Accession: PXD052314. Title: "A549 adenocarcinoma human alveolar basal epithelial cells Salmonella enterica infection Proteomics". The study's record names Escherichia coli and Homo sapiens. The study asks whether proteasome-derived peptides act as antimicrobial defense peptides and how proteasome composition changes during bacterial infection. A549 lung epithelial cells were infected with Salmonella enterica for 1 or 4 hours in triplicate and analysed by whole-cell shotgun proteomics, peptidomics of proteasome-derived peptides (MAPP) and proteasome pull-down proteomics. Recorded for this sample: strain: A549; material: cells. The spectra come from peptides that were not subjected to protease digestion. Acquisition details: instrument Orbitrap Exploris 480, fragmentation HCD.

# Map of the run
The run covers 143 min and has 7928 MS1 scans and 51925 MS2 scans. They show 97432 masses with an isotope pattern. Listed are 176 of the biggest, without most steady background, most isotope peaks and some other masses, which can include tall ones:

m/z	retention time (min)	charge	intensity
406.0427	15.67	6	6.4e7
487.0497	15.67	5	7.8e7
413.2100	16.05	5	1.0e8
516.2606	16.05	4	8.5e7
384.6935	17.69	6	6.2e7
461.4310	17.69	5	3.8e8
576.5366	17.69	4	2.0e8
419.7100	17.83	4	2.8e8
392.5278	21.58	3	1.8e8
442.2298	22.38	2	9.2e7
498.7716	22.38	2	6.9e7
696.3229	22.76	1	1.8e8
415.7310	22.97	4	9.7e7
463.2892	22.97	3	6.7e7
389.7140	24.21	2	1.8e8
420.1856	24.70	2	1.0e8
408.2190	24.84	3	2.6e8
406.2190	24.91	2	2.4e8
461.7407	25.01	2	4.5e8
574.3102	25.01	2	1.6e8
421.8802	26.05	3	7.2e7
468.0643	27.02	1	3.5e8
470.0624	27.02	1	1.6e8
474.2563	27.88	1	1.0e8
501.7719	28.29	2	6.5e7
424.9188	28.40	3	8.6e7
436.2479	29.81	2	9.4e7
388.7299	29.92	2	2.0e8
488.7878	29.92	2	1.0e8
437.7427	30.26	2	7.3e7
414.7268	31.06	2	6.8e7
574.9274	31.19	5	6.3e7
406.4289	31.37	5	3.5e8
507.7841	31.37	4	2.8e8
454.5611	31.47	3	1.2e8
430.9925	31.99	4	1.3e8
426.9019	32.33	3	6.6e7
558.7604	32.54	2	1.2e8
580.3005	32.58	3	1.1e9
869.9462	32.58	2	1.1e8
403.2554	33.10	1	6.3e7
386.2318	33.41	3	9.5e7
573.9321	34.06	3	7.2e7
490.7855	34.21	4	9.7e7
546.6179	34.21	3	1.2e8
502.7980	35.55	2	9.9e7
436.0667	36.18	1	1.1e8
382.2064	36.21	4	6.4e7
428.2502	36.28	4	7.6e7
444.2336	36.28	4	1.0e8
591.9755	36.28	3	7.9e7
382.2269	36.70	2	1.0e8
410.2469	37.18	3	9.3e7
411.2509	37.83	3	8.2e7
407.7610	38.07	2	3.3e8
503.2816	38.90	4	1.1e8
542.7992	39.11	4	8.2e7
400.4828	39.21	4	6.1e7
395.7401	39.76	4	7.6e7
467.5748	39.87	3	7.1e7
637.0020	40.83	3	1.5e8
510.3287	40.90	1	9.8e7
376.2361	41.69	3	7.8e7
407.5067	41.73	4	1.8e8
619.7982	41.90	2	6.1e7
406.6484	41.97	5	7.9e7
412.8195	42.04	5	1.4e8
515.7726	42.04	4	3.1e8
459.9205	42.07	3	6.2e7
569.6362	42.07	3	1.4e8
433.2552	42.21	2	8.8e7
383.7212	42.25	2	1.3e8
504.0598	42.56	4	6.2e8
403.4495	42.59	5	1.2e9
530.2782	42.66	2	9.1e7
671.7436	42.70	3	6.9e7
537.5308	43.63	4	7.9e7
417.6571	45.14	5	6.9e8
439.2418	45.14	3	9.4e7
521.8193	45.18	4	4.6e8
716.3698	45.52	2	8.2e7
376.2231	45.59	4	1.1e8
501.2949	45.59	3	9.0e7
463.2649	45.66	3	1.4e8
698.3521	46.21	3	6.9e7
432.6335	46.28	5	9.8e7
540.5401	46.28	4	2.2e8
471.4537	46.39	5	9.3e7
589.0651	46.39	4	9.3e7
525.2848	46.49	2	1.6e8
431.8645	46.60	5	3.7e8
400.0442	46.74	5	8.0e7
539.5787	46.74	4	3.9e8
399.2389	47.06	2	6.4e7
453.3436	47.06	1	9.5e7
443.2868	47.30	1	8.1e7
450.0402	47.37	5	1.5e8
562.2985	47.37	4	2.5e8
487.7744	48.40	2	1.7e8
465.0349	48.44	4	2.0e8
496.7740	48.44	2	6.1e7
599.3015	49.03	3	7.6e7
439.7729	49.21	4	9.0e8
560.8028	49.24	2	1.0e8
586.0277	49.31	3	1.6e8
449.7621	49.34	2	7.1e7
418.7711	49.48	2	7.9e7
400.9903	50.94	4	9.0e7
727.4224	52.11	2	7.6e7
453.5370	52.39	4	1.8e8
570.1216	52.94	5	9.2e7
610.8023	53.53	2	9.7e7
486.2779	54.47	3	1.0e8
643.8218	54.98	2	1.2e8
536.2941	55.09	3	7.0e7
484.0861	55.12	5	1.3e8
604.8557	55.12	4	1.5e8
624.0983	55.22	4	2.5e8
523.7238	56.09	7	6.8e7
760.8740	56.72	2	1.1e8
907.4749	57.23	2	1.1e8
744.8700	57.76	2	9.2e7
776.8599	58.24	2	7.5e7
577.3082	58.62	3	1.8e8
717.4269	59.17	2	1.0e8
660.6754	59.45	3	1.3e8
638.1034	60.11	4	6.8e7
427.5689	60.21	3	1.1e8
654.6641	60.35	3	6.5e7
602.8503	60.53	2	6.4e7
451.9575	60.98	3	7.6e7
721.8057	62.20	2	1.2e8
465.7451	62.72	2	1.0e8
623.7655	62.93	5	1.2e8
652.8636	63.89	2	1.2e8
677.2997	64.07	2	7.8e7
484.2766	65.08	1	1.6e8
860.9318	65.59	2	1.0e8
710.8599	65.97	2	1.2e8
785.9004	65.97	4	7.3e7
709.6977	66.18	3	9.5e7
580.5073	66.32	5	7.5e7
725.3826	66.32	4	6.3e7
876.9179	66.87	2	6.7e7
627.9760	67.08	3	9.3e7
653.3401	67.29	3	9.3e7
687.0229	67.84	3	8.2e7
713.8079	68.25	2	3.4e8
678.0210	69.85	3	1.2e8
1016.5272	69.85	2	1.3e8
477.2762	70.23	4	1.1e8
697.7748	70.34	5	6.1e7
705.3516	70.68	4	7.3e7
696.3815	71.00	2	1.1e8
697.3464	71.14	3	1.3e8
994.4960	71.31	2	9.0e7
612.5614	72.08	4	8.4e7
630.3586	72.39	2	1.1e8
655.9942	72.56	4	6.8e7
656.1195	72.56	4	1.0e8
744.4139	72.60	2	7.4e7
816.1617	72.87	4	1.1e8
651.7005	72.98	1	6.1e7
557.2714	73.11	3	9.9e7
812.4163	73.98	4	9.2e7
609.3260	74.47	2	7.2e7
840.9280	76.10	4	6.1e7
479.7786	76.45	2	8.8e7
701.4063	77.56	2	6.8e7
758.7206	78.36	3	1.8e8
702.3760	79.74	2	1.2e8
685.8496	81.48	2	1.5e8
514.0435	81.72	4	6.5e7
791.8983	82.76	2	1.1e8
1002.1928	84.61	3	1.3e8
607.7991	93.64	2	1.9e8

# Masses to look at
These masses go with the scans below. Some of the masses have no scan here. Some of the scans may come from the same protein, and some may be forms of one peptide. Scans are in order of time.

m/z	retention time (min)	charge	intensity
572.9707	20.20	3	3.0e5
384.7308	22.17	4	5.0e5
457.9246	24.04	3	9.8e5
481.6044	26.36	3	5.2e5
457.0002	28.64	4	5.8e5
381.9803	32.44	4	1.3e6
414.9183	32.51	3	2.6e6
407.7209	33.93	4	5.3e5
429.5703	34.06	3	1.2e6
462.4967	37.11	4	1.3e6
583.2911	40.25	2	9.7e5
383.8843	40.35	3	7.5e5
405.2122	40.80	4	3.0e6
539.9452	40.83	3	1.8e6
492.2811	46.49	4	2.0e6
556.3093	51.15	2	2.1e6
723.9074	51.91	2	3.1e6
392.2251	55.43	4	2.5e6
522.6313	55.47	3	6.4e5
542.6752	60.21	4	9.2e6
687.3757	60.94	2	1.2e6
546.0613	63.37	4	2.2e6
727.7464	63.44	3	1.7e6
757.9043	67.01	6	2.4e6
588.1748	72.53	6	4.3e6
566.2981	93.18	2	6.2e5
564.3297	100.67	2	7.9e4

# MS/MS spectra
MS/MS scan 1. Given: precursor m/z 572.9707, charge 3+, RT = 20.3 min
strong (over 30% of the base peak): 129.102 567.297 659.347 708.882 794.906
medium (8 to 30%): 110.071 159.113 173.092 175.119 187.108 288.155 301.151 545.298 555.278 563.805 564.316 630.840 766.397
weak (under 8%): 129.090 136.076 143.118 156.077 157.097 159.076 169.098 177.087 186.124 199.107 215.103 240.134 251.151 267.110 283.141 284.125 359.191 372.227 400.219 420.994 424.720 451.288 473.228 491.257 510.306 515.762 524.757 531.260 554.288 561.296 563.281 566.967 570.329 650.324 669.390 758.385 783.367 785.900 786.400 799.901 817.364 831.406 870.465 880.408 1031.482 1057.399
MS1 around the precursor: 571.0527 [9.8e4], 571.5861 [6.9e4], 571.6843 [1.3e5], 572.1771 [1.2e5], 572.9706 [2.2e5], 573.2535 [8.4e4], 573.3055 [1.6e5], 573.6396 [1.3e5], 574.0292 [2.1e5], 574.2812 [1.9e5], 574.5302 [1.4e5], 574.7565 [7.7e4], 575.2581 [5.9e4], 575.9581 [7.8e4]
Hits:
#1 KGDVGLVAENSRSTQR | 99%
Identified fragments: internal VG-CO (129.102), internal VG (157.097), b_2-NH3 (169.098), y_1 (175.119), b_2 (186.124), internal DV-CO (187.108), internal DV (215.103), b_3-H2O (283.141), b_3-NH3 (284.125), b_3 (301.151), a_4 (372.227), b_4 (400.219), y_7++ (424.720), y_4 (491.257), y_9++ (524.757), parent-H2O+++ (566.967), parent-NH3+++ (567.297), b_6 (570.329), y_11++ (630.840), y_12++ (659.347), b_7 (669.390), y_13++ (708.882), y_14++ (766.397), y_15-H2O++ (785.900), y_15-NH3++ (786.400), y_15++ (794.906), y_7-NH3 (831.406), y_9-NH3 (1031.482)

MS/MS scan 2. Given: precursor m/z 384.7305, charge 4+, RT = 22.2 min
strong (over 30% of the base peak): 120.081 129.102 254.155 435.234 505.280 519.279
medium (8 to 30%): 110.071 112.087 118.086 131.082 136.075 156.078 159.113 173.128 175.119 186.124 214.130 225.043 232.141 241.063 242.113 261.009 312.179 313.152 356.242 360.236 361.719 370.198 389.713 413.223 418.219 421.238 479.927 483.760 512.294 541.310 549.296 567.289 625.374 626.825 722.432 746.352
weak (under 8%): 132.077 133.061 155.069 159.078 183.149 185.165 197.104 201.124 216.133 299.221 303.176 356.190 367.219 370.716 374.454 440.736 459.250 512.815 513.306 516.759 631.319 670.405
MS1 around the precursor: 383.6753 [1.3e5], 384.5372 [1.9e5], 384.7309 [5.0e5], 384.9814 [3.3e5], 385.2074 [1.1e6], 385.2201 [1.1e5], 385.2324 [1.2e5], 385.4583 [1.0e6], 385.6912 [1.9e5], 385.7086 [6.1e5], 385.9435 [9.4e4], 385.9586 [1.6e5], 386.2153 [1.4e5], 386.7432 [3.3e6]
Hits:
#1 ASKSVNVKPLVTHR | 99%
Identified fragments: Imm-H (110.071), Imm-R-NH3 (112.087), a_2 (131.082), b_2 (159.078), y_1 (175.119), y_2 (312.179), b_4-H2O (356.190), y_6++ (361.719), y_3 (413.223), y_4 (512.294), b_10++ (512.815), y_5 (625.374), y_6 (722.432)

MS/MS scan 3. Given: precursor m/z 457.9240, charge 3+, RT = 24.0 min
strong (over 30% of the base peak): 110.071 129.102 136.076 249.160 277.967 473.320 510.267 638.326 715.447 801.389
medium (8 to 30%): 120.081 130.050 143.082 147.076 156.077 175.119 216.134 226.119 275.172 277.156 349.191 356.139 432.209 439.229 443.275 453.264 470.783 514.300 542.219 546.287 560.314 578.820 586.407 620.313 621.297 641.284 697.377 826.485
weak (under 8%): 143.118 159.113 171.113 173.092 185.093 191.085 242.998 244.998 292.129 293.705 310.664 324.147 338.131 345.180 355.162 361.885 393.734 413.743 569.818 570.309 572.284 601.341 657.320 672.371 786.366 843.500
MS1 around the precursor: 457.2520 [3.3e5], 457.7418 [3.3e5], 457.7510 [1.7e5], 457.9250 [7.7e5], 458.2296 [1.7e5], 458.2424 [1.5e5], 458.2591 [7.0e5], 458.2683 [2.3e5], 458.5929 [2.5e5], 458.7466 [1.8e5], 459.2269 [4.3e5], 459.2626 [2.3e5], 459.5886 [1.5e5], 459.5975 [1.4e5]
Hits:
#1 SKESPQEIARKV | 99%
Identified fragments: b_3++ (173.092), b_2 (216.134), y_5++ (293.705), b_3 (345.180), internal PQE (355.162), y_7-NH3++ (413.743), b_4 (432.209), y_8++ (470.783), y_4 (473.320), y_9++ (514.300), y_10-H2O++ (569.818), y_10-NH3++ (570.309), y_10++ (578.820), y_5 (586.407), b_6 (657.320), y_6 (715.447), b_7 (786.366), y_7-NH3 (826.485), y_7 (843.500)

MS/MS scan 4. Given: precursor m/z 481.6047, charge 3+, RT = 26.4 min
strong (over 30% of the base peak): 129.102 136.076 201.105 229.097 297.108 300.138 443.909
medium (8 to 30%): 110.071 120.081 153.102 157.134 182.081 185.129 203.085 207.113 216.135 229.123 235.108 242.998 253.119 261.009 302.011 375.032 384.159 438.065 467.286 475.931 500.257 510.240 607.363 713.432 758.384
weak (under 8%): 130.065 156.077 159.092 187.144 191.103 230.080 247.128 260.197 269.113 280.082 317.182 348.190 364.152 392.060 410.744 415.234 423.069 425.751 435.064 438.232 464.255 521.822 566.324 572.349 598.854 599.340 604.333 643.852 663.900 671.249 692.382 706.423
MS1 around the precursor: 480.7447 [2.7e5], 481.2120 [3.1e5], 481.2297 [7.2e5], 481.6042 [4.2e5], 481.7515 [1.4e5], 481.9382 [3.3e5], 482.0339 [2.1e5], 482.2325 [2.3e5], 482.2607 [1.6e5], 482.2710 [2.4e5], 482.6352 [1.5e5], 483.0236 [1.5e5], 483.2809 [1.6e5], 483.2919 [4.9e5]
Hits:
#1 RHSEARFIARSL | 90%
Identified fragments: Imm-H (110.071), Imm-F (120.081), b_3++ (191.103), y_8++ (467.286), parent-NH3+++ (475.931), b_4 (510.240), y_11++ (643.852), y_6 (706.423)

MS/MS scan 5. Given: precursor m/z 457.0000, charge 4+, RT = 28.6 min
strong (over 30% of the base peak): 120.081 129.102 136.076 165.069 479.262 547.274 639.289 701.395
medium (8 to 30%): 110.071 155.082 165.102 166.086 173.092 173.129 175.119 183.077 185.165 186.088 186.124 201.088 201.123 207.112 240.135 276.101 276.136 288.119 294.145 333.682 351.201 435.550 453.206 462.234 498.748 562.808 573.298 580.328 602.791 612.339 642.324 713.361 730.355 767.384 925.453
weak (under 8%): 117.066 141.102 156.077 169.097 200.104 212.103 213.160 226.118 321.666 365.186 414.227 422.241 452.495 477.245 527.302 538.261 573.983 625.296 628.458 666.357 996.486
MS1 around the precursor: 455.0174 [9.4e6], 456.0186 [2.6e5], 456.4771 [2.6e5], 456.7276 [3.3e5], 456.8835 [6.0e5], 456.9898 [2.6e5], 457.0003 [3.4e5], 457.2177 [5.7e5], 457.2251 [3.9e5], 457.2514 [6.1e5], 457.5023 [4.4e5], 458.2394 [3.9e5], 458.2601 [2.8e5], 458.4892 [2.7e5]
Hits:
#1 SGTVEKVGSSVKHLKPGD | 90%
Identified fragments: Imm-H (110.071), a_2 (117.066), y_3 (288.119), y_6++ (333.682), b_7++ (351.201), parent-H2O++++ (452.495), y_15+++ (527.302), y_11++ (562.808), b_12++ (580.328), y_12++ (612.339), y_6 (666.357), b_7 (701.395)
Probably co-isolated: M[Oxidation]QPASAKWYDR (3+, m/z 456.88): y_1 (175.119), b_2 (276.101), y_4 (639.289), b_7 (730.355), y_5 (767.384), y_7 (925.453), y_8 (996.486)

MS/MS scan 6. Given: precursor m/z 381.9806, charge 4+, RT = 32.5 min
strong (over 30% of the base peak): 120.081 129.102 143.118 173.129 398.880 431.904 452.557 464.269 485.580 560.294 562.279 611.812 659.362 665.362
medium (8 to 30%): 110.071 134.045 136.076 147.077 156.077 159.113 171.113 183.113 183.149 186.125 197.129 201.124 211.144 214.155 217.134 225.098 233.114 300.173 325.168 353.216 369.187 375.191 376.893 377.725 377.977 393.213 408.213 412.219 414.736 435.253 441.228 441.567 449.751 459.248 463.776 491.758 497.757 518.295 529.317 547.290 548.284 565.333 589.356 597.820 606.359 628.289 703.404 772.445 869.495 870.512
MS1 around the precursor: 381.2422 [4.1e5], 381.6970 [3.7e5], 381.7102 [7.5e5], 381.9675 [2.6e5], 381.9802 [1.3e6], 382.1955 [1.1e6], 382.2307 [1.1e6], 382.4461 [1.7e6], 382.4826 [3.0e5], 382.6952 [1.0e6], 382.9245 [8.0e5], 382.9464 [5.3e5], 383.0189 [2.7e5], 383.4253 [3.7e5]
Hits:
#1 KSVNVKPLVTHRF | 90%
Identified fragments: Imm-H (110.071), Imm-F (120.081), parent-NH3++++ (377.725), parent-NH3++++ 13C (377.977), b_4-NH3 (412.219), y_7++ (435.253), y_3 (459.248), y_4 (560.294), y_5 (659.362), y_6 (772.445), y_7 (869.495)

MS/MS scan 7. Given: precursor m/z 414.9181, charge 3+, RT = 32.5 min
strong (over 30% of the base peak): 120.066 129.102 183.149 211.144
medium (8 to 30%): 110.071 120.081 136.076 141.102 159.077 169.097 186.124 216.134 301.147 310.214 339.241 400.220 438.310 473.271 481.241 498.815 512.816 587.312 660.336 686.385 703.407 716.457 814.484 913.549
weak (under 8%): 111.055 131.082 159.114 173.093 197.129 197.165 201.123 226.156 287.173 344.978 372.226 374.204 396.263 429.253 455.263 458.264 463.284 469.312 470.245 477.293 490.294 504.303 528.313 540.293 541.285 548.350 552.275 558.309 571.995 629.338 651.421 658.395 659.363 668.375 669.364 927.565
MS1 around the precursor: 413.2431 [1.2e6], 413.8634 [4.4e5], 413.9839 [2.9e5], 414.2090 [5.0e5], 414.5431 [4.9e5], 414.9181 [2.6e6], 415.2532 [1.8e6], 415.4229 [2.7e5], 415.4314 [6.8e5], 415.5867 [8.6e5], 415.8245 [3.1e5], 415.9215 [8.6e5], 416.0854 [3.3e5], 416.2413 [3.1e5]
Compared with scan 2, the neutral mass is about 293.16 Da lighter. Shared peaks include that scan's b_2 and b_10++. Moved by the same mass: that scan's y_3 to 120.066 (y_1 here).
Hits:
#1 ASKSVNVKPLVT | 99%
Identified fragments: y_1 (120.066), a_2 (131.082), b_2 (159.077), y_2-H2O (201.123), b_3 (287.173), internal PLV (310.214), internal KPL (339.241), b_4 (374.204), internal SVNV (400.220), internal VKPL (438.310), b_5-H2O (455.263), b_5 (473.271), b_10-NH3++ (504.303), b_10++ (512.816), b_6 (587.312), b_7-H2O (668.375), b_7-NH3 (669.364), b_7 (686.385), b_8 (814.484)

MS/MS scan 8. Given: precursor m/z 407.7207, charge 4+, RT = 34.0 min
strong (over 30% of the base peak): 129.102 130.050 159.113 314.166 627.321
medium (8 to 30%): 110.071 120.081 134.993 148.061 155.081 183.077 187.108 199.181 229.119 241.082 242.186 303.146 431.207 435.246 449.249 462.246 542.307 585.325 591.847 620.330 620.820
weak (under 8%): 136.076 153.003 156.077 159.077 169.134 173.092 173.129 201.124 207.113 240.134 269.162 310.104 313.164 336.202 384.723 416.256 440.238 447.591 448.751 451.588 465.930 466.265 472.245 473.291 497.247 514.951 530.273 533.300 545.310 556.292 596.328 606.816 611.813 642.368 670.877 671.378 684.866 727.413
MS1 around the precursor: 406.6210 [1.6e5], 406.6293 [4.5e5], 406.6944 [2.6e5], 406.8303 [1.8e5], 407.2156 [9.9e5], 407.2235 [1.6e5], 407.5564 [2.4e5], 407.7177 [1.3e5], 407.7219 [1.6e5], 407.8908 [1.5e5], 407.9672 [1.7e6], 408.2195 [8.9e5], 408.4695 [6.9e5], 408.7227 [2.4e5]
Hits:
#1 EASGTVEKVGSSVKHL | 90%
Identified fragments: Imm-H (110.071), a_2 (173.092), b_2-H2O (183.077), y_2 (269.162), y_13+++ (447.591), y_10++ (542.307), y_11++ (591.847), y_12++ (642.368), y_13++ (670.877), y_13++ 13C (671.378), y_7 (727.413)

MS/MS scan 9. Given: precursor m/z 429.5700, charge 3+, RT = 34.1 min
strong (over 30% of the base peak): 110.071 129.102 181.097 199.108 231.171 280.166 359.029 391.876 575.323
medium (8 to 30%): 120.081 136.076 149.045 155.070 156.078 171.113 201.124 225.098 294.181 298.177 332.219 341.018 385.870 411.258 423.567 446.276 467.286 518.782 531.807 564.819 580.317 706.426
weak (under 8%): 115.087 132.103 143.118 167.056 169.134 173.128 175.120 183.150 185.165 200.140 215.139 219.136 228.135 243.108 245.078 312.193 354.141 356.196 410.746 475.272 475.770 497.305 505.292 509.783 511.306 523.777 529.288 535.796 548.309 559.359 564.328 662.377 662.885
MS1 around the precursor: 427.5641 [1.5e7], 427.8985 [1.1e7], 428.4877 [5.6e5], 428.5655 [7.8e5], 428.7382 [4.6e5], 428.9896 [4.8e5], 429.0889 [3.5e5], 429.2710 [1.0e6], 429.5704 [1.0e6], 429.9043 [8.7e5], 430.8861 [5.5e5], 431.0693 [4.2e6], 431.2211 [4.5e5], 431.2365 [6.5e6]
Against scan 4, the neutral mass is about 156.10 Da lighter. Recurring here: that scan's y_6 and y_8++. Moved by the same mass: that scan's b_4 to 354.141 (b_3 here).
Hits:
#1 HSEARFIARSL | 99%
Identified fragments: Imm-H (110.071), Imm-F (120.081), y_1 (132.103), y_2-H2O (201.124), y_2 (219.136), b_2 (225.098), b_3 (354.141), parent-H2O+++ (423.567), y_4 (446.276), y_8++ (467.286), y_9++ (531.807), y_5 (559.359), y_10++ (575.323), y_6 (706.426)

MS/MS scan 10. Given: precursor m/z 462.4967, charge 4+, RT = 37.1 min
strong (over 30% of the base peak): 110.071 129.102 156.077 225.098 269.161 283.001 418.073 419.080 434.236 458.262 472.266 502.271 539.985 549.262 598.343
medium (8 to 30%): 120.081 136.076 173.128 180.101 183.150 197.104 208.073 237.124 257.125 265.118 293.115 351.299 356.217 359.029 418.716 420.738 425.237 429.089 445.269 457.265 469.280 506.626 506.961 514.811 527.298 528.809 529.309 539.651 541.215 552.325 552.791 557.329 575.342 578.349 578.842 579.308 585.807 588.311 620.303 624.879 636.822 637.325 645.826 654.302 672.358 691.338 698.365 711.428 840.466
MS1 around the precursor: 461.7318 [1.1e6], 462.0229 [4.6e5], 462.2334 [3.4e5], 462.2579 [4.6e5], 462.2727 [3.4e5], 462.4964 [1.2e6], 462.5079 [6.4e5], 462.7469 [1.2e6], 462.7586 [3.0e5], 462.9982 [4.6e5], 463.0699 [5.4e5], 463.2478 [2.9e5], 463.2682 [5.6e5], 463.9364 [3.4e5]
Hits:
#1 KTLDVDATYEIAKRSH | 99%
Identified fragments: Imm-H (110.071), Imm-Y (136.076), y_1 (156.077), y_2-H2O (225.098), y_6++ (356.217), y_7++ (420.738), b_4 (458.262), y_8++ (502.271), y_4 (527.298), y_9++ (552.791), b_5 (557.329), y_10-H2O++ (579.308), y_10++ (588.311), y_5 (598.343), y_11-H2O++ (636.822), y_11-H2O++ 13C (637.325), y_11++ (645.826), b_6 (672.358), y_6 (711.428), y_7 (840.466)
Probably co-isolated: AFKFRHGVIVAADSRAT (4+, m/z 462.26): y_4 (434.236), y_5 (549.262), y_6 (620.303), y_7 (691.338)

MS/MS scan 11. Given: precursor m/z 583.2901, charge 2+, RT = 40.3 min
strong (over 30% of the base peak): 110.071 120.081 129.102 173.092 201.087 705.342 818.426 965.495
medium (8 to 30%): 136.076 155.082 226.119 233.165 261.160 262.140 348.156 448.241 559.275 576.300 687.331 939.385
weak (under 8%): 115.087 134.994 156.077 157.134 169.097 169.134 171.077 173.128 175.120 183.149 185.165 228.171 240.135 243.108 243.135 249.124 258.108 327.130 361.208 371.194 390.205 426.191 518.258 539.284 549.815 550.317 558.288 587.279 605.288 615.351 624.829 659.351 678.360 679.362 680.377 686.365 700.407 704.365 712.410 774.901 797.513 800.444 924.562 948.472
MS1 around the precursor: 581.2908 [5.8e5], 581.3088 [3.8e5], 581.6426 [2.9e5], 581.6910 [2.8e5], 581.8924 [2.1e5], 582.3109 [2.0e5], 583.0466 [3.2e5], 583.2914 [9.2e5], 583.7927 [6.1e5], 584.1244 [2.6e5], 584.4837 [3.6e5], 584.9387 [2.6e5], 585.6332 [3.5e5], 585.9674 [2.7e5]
Hits:
#1 AEFLEQSVKD | 99%
Identified fragments: Imm-F (120.081), a_2 (173.092), b_2 (201.087), internal VK (228.171), internal FL-CO (233.165), internal LE (243.135), internal EQ (258.108), internal FL (261.160), y_2 (262.140), b_3 (348.156), y_3 (361.208), internal LEQ (371.194), internal EFL (390.205), y_4 (448.241), internal FLEQ (518.258), y_5-H2O (558.288), y_5-NH3 (559.275), y_5 (576.300), y_6-H2O (687.331), y_6 (705.342), y_7 (818.426), y_8-NH3 (948.472), y_8 (965.495)

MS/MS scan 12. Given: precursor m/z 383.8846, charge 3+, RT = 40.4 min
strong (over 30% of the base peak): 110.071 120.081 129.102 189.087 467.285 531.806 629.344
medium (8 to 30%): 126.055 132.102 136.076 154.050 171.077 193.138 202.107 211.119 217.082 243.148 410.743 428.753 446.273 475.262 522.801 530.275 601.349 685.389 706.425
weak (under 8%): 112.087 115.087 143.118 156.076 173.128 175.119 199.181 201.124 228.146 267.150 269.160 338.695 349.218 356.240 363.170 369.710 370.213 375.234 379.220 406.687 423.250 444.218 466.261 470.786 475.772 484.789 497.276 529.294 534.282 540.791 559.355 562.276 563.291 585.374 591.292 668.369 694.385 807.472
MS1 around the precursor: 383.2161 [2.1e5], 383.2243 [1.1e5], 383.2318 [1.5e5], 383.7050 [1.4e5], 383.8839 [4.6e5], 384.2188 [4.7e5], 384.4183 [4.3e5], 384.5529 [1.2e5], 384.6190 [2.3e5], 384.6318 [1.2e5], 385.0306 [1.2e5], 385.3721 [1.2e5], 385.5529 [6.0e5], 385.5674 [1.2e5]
Against scan 9, this peptide measures about 137.06 Da lighter. Shared peaks include that scan's y_1, y_4, y_5, y_6, y_8++ and y_9++. Moved by the same mass: scan 9's b_3 to 217.082 (b_2 here).
Hits:
#1 SEARFIARSL | 99%
Identified fragments: Imm-R-NH3 (112.087), Imm-F (120.081), y_1 (132.102), a_2 (189.087), y_2-H2O (201.124), b_2 (217.082), internal AR (228.146), y_3 (375.234), y_7-NH3++ (423.250), b_4 (444.218), y_4 (446.273), b_8++ (466.261), y_8++ (467.285), y_9-H2O++ (522.801), y_9++ (531.806), y_5 (559.355), a_5 (563.291), b_5 (591.292), y_6 (706.425)

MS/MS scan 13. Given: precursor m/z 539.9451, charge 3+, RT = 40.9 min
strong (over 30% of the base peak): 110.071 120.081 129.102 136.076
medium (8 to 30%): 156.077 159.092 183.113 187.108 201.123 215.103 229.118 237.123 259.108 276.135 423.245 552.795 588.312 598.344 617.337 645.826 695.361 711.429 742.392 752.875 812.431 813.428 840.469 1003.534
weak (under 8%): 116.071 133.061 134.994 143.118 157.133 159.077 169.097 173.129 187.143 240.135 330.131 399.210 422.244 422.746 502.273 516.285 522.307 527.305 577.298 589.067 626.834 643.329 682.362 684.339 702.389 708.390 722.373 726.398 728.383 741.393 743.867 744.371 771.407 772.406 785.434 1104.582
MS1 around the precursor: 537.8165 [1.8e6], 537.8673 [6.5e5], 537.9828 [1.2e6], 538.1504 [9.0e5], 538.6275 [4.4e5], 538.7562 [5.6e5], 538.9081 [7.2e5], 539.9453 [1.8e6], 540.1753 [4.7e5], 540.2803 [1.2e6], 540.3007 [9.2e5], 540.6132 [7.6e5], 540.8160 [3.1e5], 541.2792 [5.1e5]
Relative to scan 10, this peptide measures about 229.14 Da lighter. Shared peaks include that scan's y_4, y_5, y_6, y_7, y_8++, y_9++, y_10++ and y_11++. Shifted by that mass: scan 10's b_4 to 229.118 (b_2 here).
Hits:
#1 LDVDATYEIAKRSH | 99%
Identified fragments: Imm-H (110.071), Imm-Y (136.076), y_1 (156.077), internal DV-CO (187.108), a_2 (201.123), internal DV (215.103), b_2 (229.118), internal DVD (330.131), y_3 (399.210), y_8++ (502.273), y_4 (527.305), y_9++ (552.795), y_10++ (588.312), y_5 (598.344), y_11++ (645.826), y_12++ (695.361), y_6 (711.429), y_13-H2O++ (743.867), y_13-H2O++ 13C (744.371), y_13++ (752.875), y_7 (840.469), y_8 (1003.534), y_9 (1104.582)

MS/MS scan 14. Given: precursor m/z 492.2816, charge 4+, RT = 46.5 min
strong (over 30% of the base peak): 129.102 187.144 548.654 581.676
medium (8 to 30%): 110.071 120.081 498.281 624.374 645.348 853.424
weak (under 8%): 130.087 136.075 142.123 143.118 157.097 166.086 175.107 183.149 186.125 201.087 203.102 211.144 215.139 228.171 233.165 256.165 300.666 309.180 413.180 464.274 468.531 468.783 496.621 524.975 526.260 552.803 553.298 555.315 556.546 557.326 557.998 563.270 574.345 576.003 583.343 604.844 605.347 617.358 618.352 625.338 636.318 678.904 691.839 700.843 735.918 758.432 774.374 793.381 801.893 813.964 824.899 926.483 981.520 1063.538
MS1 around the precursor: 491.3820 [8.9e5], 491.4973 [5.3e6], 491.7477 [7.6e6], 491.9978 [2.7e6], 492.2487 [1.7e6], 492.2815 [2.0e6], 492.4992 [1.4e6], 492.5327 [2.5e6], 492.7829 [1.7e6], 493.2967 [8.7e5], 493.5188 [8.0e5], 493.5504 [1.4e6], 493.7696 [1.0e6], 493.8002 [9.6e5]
Hits:
#1 GRIGNFIVKKPMVLGHEA | 99%
Identified fragments: Imm-H (110.071), Imm-F (120.081), y_2-H2O (201.087), y_4 (413.180), b_5 (498.281), y_5 (526.260), y_10++ (555.315), b_16+++ (583.343), y_11++ (604.844), y_11++ 13C (605.347), y_6 (625.338), b_6 (645.348), b_7 (758.432), y_8 (853.424), y_9 (981.520)

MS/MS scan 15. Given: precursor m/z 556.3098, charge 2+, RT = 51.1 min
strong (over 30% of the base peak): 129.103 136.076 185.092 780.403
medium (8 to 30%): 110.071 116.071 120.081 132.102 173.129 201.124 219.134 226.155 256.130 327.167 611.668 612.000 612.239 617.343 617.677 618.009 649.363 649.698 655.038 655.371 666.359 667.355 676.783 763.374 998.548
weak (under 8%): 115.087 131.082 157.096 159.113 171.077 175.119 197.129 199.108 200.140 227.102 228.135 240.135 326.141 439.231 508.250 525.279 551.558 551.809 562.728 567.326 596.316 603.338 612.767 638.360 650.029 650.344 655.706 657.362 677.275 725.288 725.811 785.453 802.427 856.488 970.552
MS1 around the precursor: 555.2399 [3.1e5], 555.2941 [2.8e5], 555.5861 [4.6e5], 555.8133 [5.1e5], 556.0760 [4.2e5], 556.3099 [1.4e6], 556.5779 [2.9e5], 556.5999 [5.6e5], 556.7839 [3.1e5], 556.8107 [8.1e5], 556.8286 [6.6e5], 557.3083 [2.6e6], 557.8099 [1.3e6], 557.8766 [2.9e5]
Hits:
#1 [Acetyl]-AAAAKPNNLSL | 99%
Identified fragments: y_1 (132.102), a_2 (157.096), b_2 (185.092), y_2-H2O (201.124), y_2 (219.134), b_5++ (228.135), b_3 (256.130), b_4 (327.167), internal PNNL (439.231), a_7 (638.360), y_6 (657.362), b_7 (666.359), b_8-NH3 (763.374), b_8 (780.403), y_7 (785.453), y_8 (856.488)

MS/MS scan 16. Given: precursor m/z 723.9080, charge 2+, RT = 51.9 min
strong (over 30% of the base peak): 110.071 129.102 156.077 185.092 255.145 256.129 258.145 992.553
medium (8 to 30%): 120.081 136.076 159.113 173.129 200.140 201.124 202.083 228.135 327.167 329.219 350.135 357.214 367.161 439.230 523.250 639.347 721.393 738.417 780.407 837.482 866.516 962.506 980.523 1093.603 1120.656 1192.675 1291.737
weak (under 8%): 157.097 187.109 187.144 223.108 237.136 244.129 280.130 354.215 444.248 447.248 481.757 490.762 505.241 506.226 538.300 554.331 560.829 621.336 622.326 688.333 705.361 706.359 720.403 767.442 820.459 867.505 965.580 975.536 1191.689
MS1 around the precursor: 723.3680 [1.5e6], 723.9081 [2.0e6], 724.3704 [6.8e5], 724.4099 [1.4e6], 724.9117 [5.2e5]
Relative to scan 15, the neutral mass is about 335.20 Da heavier. Recurring here: scan 15's b_2, b_3, b_4 and b_8. Shifted by that mass: scan 15's y_2 to 554.331 (y_5 here), y_6 to 992.553 (y_9 here), y_7 to 1120.656 (y_10 here), y_8 to 1191.689 (y_11 here).
Hits:
#1 [Acetyl]-AAAAKPNNLSLVVH | 99%
Identified fragments: Imm-H (110.071), y_1 (156.077), a_2 (157.097), internal LS-CO (173.129), b_2 (185.092), internal AK (200.140), internal LS (201.124), a_3 (228.135), y_2-H2O (237.136), y_2 (255.145), b_3 (256.129), b_4 (327.167), y_3 (354.215), internal PNNL (439.230), b_9++ (447.248), b_10-H2O++ (481.757), b_10++ (490.762), b_11-H2O++ (538.300), y_5 (554.331), y_10++ (560.829), internal PNNLSL (639.347), b_8 (780.407), b_10-H2O (962.506), y_9-NH3 (975.536), b_10 (980.523), y_9 (992.553), b_11 (1093.603), y_10 (1120.656), y_11 (1191.689), b_12 (1192.675), b_13 (1291.737)

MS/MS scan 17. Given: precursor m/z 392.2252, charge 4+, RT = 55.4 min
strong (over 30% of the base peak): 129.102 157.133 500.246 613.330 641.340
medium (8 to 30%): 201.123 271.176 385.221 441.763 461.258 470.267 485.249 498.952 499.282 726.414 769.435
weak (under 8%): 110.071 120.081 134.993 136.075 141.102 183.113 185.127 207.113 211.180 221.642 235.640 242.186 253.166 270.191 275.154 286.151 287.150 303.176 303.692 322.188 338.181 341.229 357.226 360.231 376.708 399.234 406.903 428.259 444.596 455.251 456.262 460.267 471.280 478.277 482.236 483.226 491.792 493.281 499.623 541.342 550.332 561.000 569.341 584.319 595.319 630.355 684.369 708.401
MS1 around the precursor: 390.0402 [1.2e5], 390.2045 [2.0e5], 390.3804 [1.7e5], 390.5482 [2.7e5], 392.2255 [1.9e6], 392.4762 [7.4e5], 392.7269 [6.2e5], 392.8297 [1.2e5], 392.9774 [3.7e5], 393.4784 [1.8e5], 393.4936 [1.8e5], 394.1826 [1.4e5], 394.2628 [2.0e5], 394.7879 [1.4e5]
Hits:
#1 AIREVDIKGVFRY | 99%
Identified fragments: Imm-F (120.081), Imm-Y (136.075), a_2 (157.133), b_2 (185.127), b_4++ (235.640), internal IK (242.186), internal IR (270.191), internal RE (286.151), y_2 (338.181), b_3 (341.229), y_6-NH3++ (376.708), y_6++ (385.221), b_7++ (399.234), y_7++ (441.763), internal GVFR (460.267), y_11+++ (461.258), b_4 (470.267), y_3 (485.249), b_9++ (491.792), y_12+++ (498.952), y_8++ (499.282), internal REVD (500.246), a_5 (541.342), b_5 (569.341), y_4 (584.319), y_10++ (613.330), y_5 (641.340), b_6 (684.369), y_6 (769.435)

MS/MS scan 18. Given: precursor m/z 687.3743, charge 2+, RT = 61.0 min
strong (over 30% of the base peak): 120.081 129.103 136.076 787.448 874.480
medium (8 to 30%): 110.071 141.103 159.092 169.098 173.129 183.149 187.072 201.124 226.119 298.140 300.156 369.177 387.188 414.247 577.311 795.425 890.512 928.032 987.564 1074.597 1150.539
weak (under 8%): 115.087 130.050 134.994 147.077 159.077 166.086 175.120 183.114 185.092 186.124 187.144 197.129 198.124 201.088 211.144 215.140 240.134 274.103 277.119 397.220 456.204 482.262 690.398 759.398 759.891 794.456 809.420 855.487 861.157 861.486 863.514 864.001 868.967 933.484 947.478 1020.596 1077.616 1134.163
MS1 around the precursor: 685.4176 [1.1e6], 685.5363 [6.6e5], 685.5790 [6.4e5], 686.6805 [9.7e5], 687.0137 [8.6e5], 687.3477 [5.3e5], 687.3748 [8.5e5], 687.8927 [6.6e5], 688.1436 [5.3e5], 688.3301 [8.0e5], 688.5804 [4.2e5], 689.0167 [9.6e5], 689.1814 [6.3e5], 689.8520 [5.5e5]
Hits:
#1 ADLSLSPIYPAAR | 99%
Identified fragments: Imm-Y (136.076), internal PA-CO (141.103), a_2 (159.077), internal PA (169.098), internal LS-CO (173.129), y_1 (175.120), internal LS-H2O (183.114), internal PI-CO (183.149), internal SP (185.092), b_2 (187.072), internal LS (201.124), internal PI (211.144), internal PAA (240.134), b_3 (300.156), b_4-H2O (369.177), b_4 (387.188), y_4-NH3 (397.220), y_4 (414.247), b_5-H2O (482.262), y_5 (577.311), y_6 (690.398), y_7 (787.448), y_8 (874.480), y_9 (987.564), y_10 (1074.597)

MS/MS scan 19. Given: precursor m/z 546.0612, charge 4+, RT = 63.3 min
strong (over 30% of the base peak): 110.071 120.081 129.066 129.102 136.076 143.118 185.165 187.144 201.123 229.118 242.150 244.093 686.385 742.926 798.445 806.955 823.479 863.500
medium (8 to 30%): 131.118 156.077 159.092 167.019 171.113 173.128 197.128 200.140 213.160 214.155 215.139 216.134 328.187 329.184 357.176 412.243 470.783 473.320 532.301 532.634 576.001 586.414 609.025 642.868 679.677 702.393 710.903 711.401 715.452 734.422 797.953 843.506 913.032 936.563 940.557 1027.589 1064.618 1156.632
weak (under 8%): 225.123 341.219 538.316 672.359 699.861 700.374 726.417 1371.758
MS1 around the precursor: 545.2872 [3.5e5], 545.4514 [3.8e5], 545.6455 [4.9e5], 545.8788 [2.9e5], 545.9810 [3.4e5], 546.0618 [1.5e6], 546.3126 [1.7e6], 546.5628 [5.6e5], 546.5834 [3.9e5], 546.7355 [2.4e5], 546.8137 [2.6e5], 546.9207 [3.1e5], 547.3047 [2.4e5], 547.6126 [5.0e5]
Compared with scan 3, this peptide measures about 809.47 Da heavier. Recurring here: that scan's y_4, y_6, y_7 and y_8++.
Hits:
#1 GADLVLQISKESPQEIARKV | 99%
Identified fragments: b_2 (129.066), b_3 (244.093), internal DLV (328.187), a_4 (329.184), internal VLQ (341.219), b_4 (357.176), y_8++ (470.783), y_4 (473.320), y_15+++ (576.001), y_16+++ (609.025), y_11++ (642.868), y_12++ (686.385), y_6 (715.452), y_13++ (742.926), y_14-H2O++ (797.953), y_14-NH3++ (798.445), y_14++ (806.955), y_7 (843.506), y_15++ (863.500), y_16++ (913.032), y_8 (940.557), y_9 (1027.589), y_10 (1156.632), y_12 (1371.758)

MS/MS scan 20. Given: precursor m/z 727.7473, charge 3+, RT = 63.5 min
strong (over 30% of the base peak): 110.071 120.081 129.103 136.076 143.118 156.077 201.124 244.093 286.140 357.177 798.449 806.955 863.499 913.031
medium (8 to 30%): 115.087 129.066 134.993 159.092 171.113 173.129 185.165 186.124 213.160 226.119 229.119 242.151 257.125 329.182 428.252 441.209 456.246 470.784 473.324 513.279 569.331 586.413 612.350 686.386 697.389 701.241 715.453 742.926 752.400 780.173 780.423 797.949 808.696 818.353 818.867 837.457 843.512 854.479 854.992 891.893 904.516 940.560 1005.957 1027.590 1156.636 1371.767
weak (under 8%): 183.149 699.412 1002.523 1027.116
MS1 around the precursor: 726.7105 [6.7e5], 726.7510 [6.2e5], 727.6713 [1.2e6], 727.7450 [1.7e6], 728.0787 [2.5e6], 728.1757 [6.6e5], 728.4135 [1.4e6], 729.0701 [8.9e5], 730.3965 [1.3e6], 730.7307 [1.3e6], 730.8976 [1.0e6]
The same neutral mass as scan 19, at another charge and at about the same time. The peaks in common include that scan's y_9, y_10, y_12, y_12++, y_13++, y_14++, y_15++ and y_16++.
Hits:
#1 GADLVLQISKESPQEIARKV | 99%
Identified fragments: b_2 (129.066), internal IS-CO (173.129), internal LV-CO (185.165), internal IS (201.124), internal LV (213.160), internal PQ (226.119), internal DL (229.119), internal LQ (242.151), b_3 (244.093), a_4 (329.182), b_4 (357.177), a_5 (428.252), b_5 (456.246), y_8++ (470.784), y_4 (473.324), b_6 (569.331), y_12++ (686.386), b_7 (697.389), y_6 (715.453), y_13++ (742.926), y_14-H2O++ (797.949), y_14-NH3++ (798.449), y_14++ (806.955), y_7 (843.512), y_15-NH3++ (854.992), y_15++ (863.499), y_16-NH3++ (904.516), y_16++ (913.031), y_8 (940.560), y_9 (1027.590), y_10 (1156.636), y_12 (1371.767)

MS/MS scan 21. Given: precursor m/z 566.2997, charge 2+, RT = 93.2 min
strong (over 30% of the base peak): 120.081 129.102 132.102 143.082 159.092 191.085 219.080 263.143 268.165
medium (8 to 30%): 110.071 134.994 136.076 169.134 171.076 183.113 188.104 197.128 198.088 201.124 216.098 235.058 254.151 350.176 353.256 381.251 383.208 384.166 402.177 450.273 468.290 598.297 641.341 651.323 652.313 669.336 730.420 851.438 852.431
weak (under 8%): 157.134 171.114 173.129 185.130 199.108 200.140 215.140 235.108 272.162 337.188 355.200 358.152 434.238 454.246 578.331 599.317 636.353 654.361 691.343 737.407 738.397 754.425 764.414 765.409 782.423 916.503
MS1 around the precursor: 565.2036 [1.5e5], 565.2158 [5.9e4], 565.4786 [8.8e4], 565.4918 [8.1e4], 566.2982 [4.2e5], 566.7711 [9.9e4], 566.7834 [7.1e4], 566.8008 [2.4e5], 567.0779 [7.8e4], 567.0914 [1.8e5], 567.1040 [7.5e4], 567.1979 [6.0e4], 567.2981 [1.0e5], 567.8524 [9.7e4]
Hits:
#1 NTWPVAISML | 99%
Identified fragments: y_1 (132.102), Imm-W (159.092), a_2 (188.104), b_2-H2O (198.088), b_2 (216.098), internal AIS-H2O (254.151), y_2 (263.143), internal PVA (268.165), internal AIS (272.162), y_3 (350.176), internal PVAI (381.251), internal WPV (383.208), b_3-H2O (384.166), b_3 (402.177), internal WPVA (454.246), b_5 (598.297), a_6 (641.341), b_6-H2O (651.323), b_6-NH3 (652.313), b_6 (669.336), y_7 (730.420), a_7 (754.425), b_7-H2O (764.414), b_7 (782.423), b_8-H2O (851.438), b_8-NH3 (852.431), y_8 (916.503)

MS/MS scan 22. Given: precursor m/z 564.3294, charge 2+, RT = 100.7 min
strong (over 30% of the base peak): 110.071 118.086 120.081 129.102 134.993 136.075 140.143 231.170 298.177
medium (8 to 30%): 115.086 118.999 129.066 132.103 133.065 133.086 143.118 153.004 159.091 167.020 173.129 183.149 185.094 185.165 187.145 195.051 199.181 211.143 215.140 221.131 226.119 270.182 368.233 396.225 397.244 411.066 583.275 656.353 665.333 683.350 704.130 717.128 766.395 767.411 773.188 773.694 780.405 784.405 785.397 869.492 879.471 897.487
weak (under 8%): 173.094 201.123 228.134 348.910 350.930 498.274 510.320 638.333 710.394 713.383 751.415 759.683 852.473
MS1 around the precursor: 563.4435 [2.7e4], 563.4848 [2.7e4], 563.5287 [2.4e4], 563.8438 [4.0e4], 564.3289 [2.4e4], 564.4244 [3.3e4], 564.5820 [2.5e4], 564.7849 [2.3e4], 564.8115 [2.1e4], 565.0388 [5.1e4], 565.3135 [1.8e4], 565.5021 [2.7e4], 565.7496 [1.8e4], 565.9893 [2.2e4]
Hits:
#1 GAGPIGMVTLLV | 95%
Identified fragments: y_1 (118.086), b_2 (129.066), y_2 (231.170), b_5 (396.225), b_8 (683.350), b_9-H2O (766.395), b_9 (784.405), a_10 (869.492), b_10-H2O (879.471), b_10 (897.487)

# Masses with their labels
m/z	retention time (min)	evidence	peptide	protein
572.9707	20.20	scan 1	KGDVGLVAENSRSTQR	LIG1
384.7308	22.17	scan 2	ASKSVNVKPLVTHR	SORD
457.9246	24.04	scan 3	SKESPQEIARKV	SORD
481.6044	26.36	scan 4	RHSEARFIARSL	LIG1
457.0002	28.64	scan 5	SGTVEKVGSSVKHLKPGD	SORD
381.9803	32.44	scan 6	KSVNVKPLVTHRF	SORD
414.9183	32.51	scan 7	ASKSVNVKPLVT	SORD
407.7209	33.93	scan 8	EASGTVEKVGSSVKHL	SORD
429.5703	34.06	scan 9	HSEARFIARSL	LIG1
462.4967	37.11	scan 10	KTLDVDATYEIAKRSH	LIG1
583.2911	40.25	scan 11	AEFLEQSVKD	LIG1
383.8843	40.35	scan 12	SEARFIARSL	LIG1
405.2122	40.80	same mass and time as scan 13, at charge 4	LDVDATYEIAKRSH	LIG1
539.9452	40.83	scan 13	LDVDATYEIAKRSH	LIG1
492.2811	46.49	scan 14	GRIGNFIVKKPMVLGHEA	SORD
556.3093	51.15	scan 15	[Acetyl]-AAAAKPNNLSL	SORD
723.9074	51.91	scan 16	[Acetyl]-AAAAKPNNLSLVVH	SORD
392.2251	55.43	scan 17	AIREVDIKGVFRY	SORD
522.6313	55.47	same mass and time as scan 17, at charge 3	AIREVDIKGVFRY	SORD
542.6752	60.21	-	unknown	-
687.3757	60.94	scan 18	ADLSLSPIYPAAR	LIG1
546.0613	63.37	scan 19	GADLVLQISKESPQEIARKV	SORD
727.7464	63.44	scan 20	GADLVLQISKESPQEIARKV	SORD
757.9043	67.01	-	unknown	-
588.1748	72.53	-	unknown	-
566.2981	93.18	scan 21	NTWPVAISML	SORD
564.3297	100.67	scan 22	GAGPIGMVTLLV	SORD

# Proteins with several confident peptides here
- Scans 1, 4, 9, 10, 11, 12, 13 and 18: 8 peptides of DNA ligase 1 (LIG1, P18858). These scans cover residues 376-391, 435-446, 708-717, 725-740 and 847-859 of its 919 residues.
- Scans 2, 3, 5, 6, 7, 8, 14, 15, 16, 17, 19, 20, 21 and 22: 13 peptides of Sorbitol dehydrogenase (SORD, Q00796). These scans cover residues 2-15, 55-90, 180-191, 217-236, 288-300 and 302-326 of its 357 residues.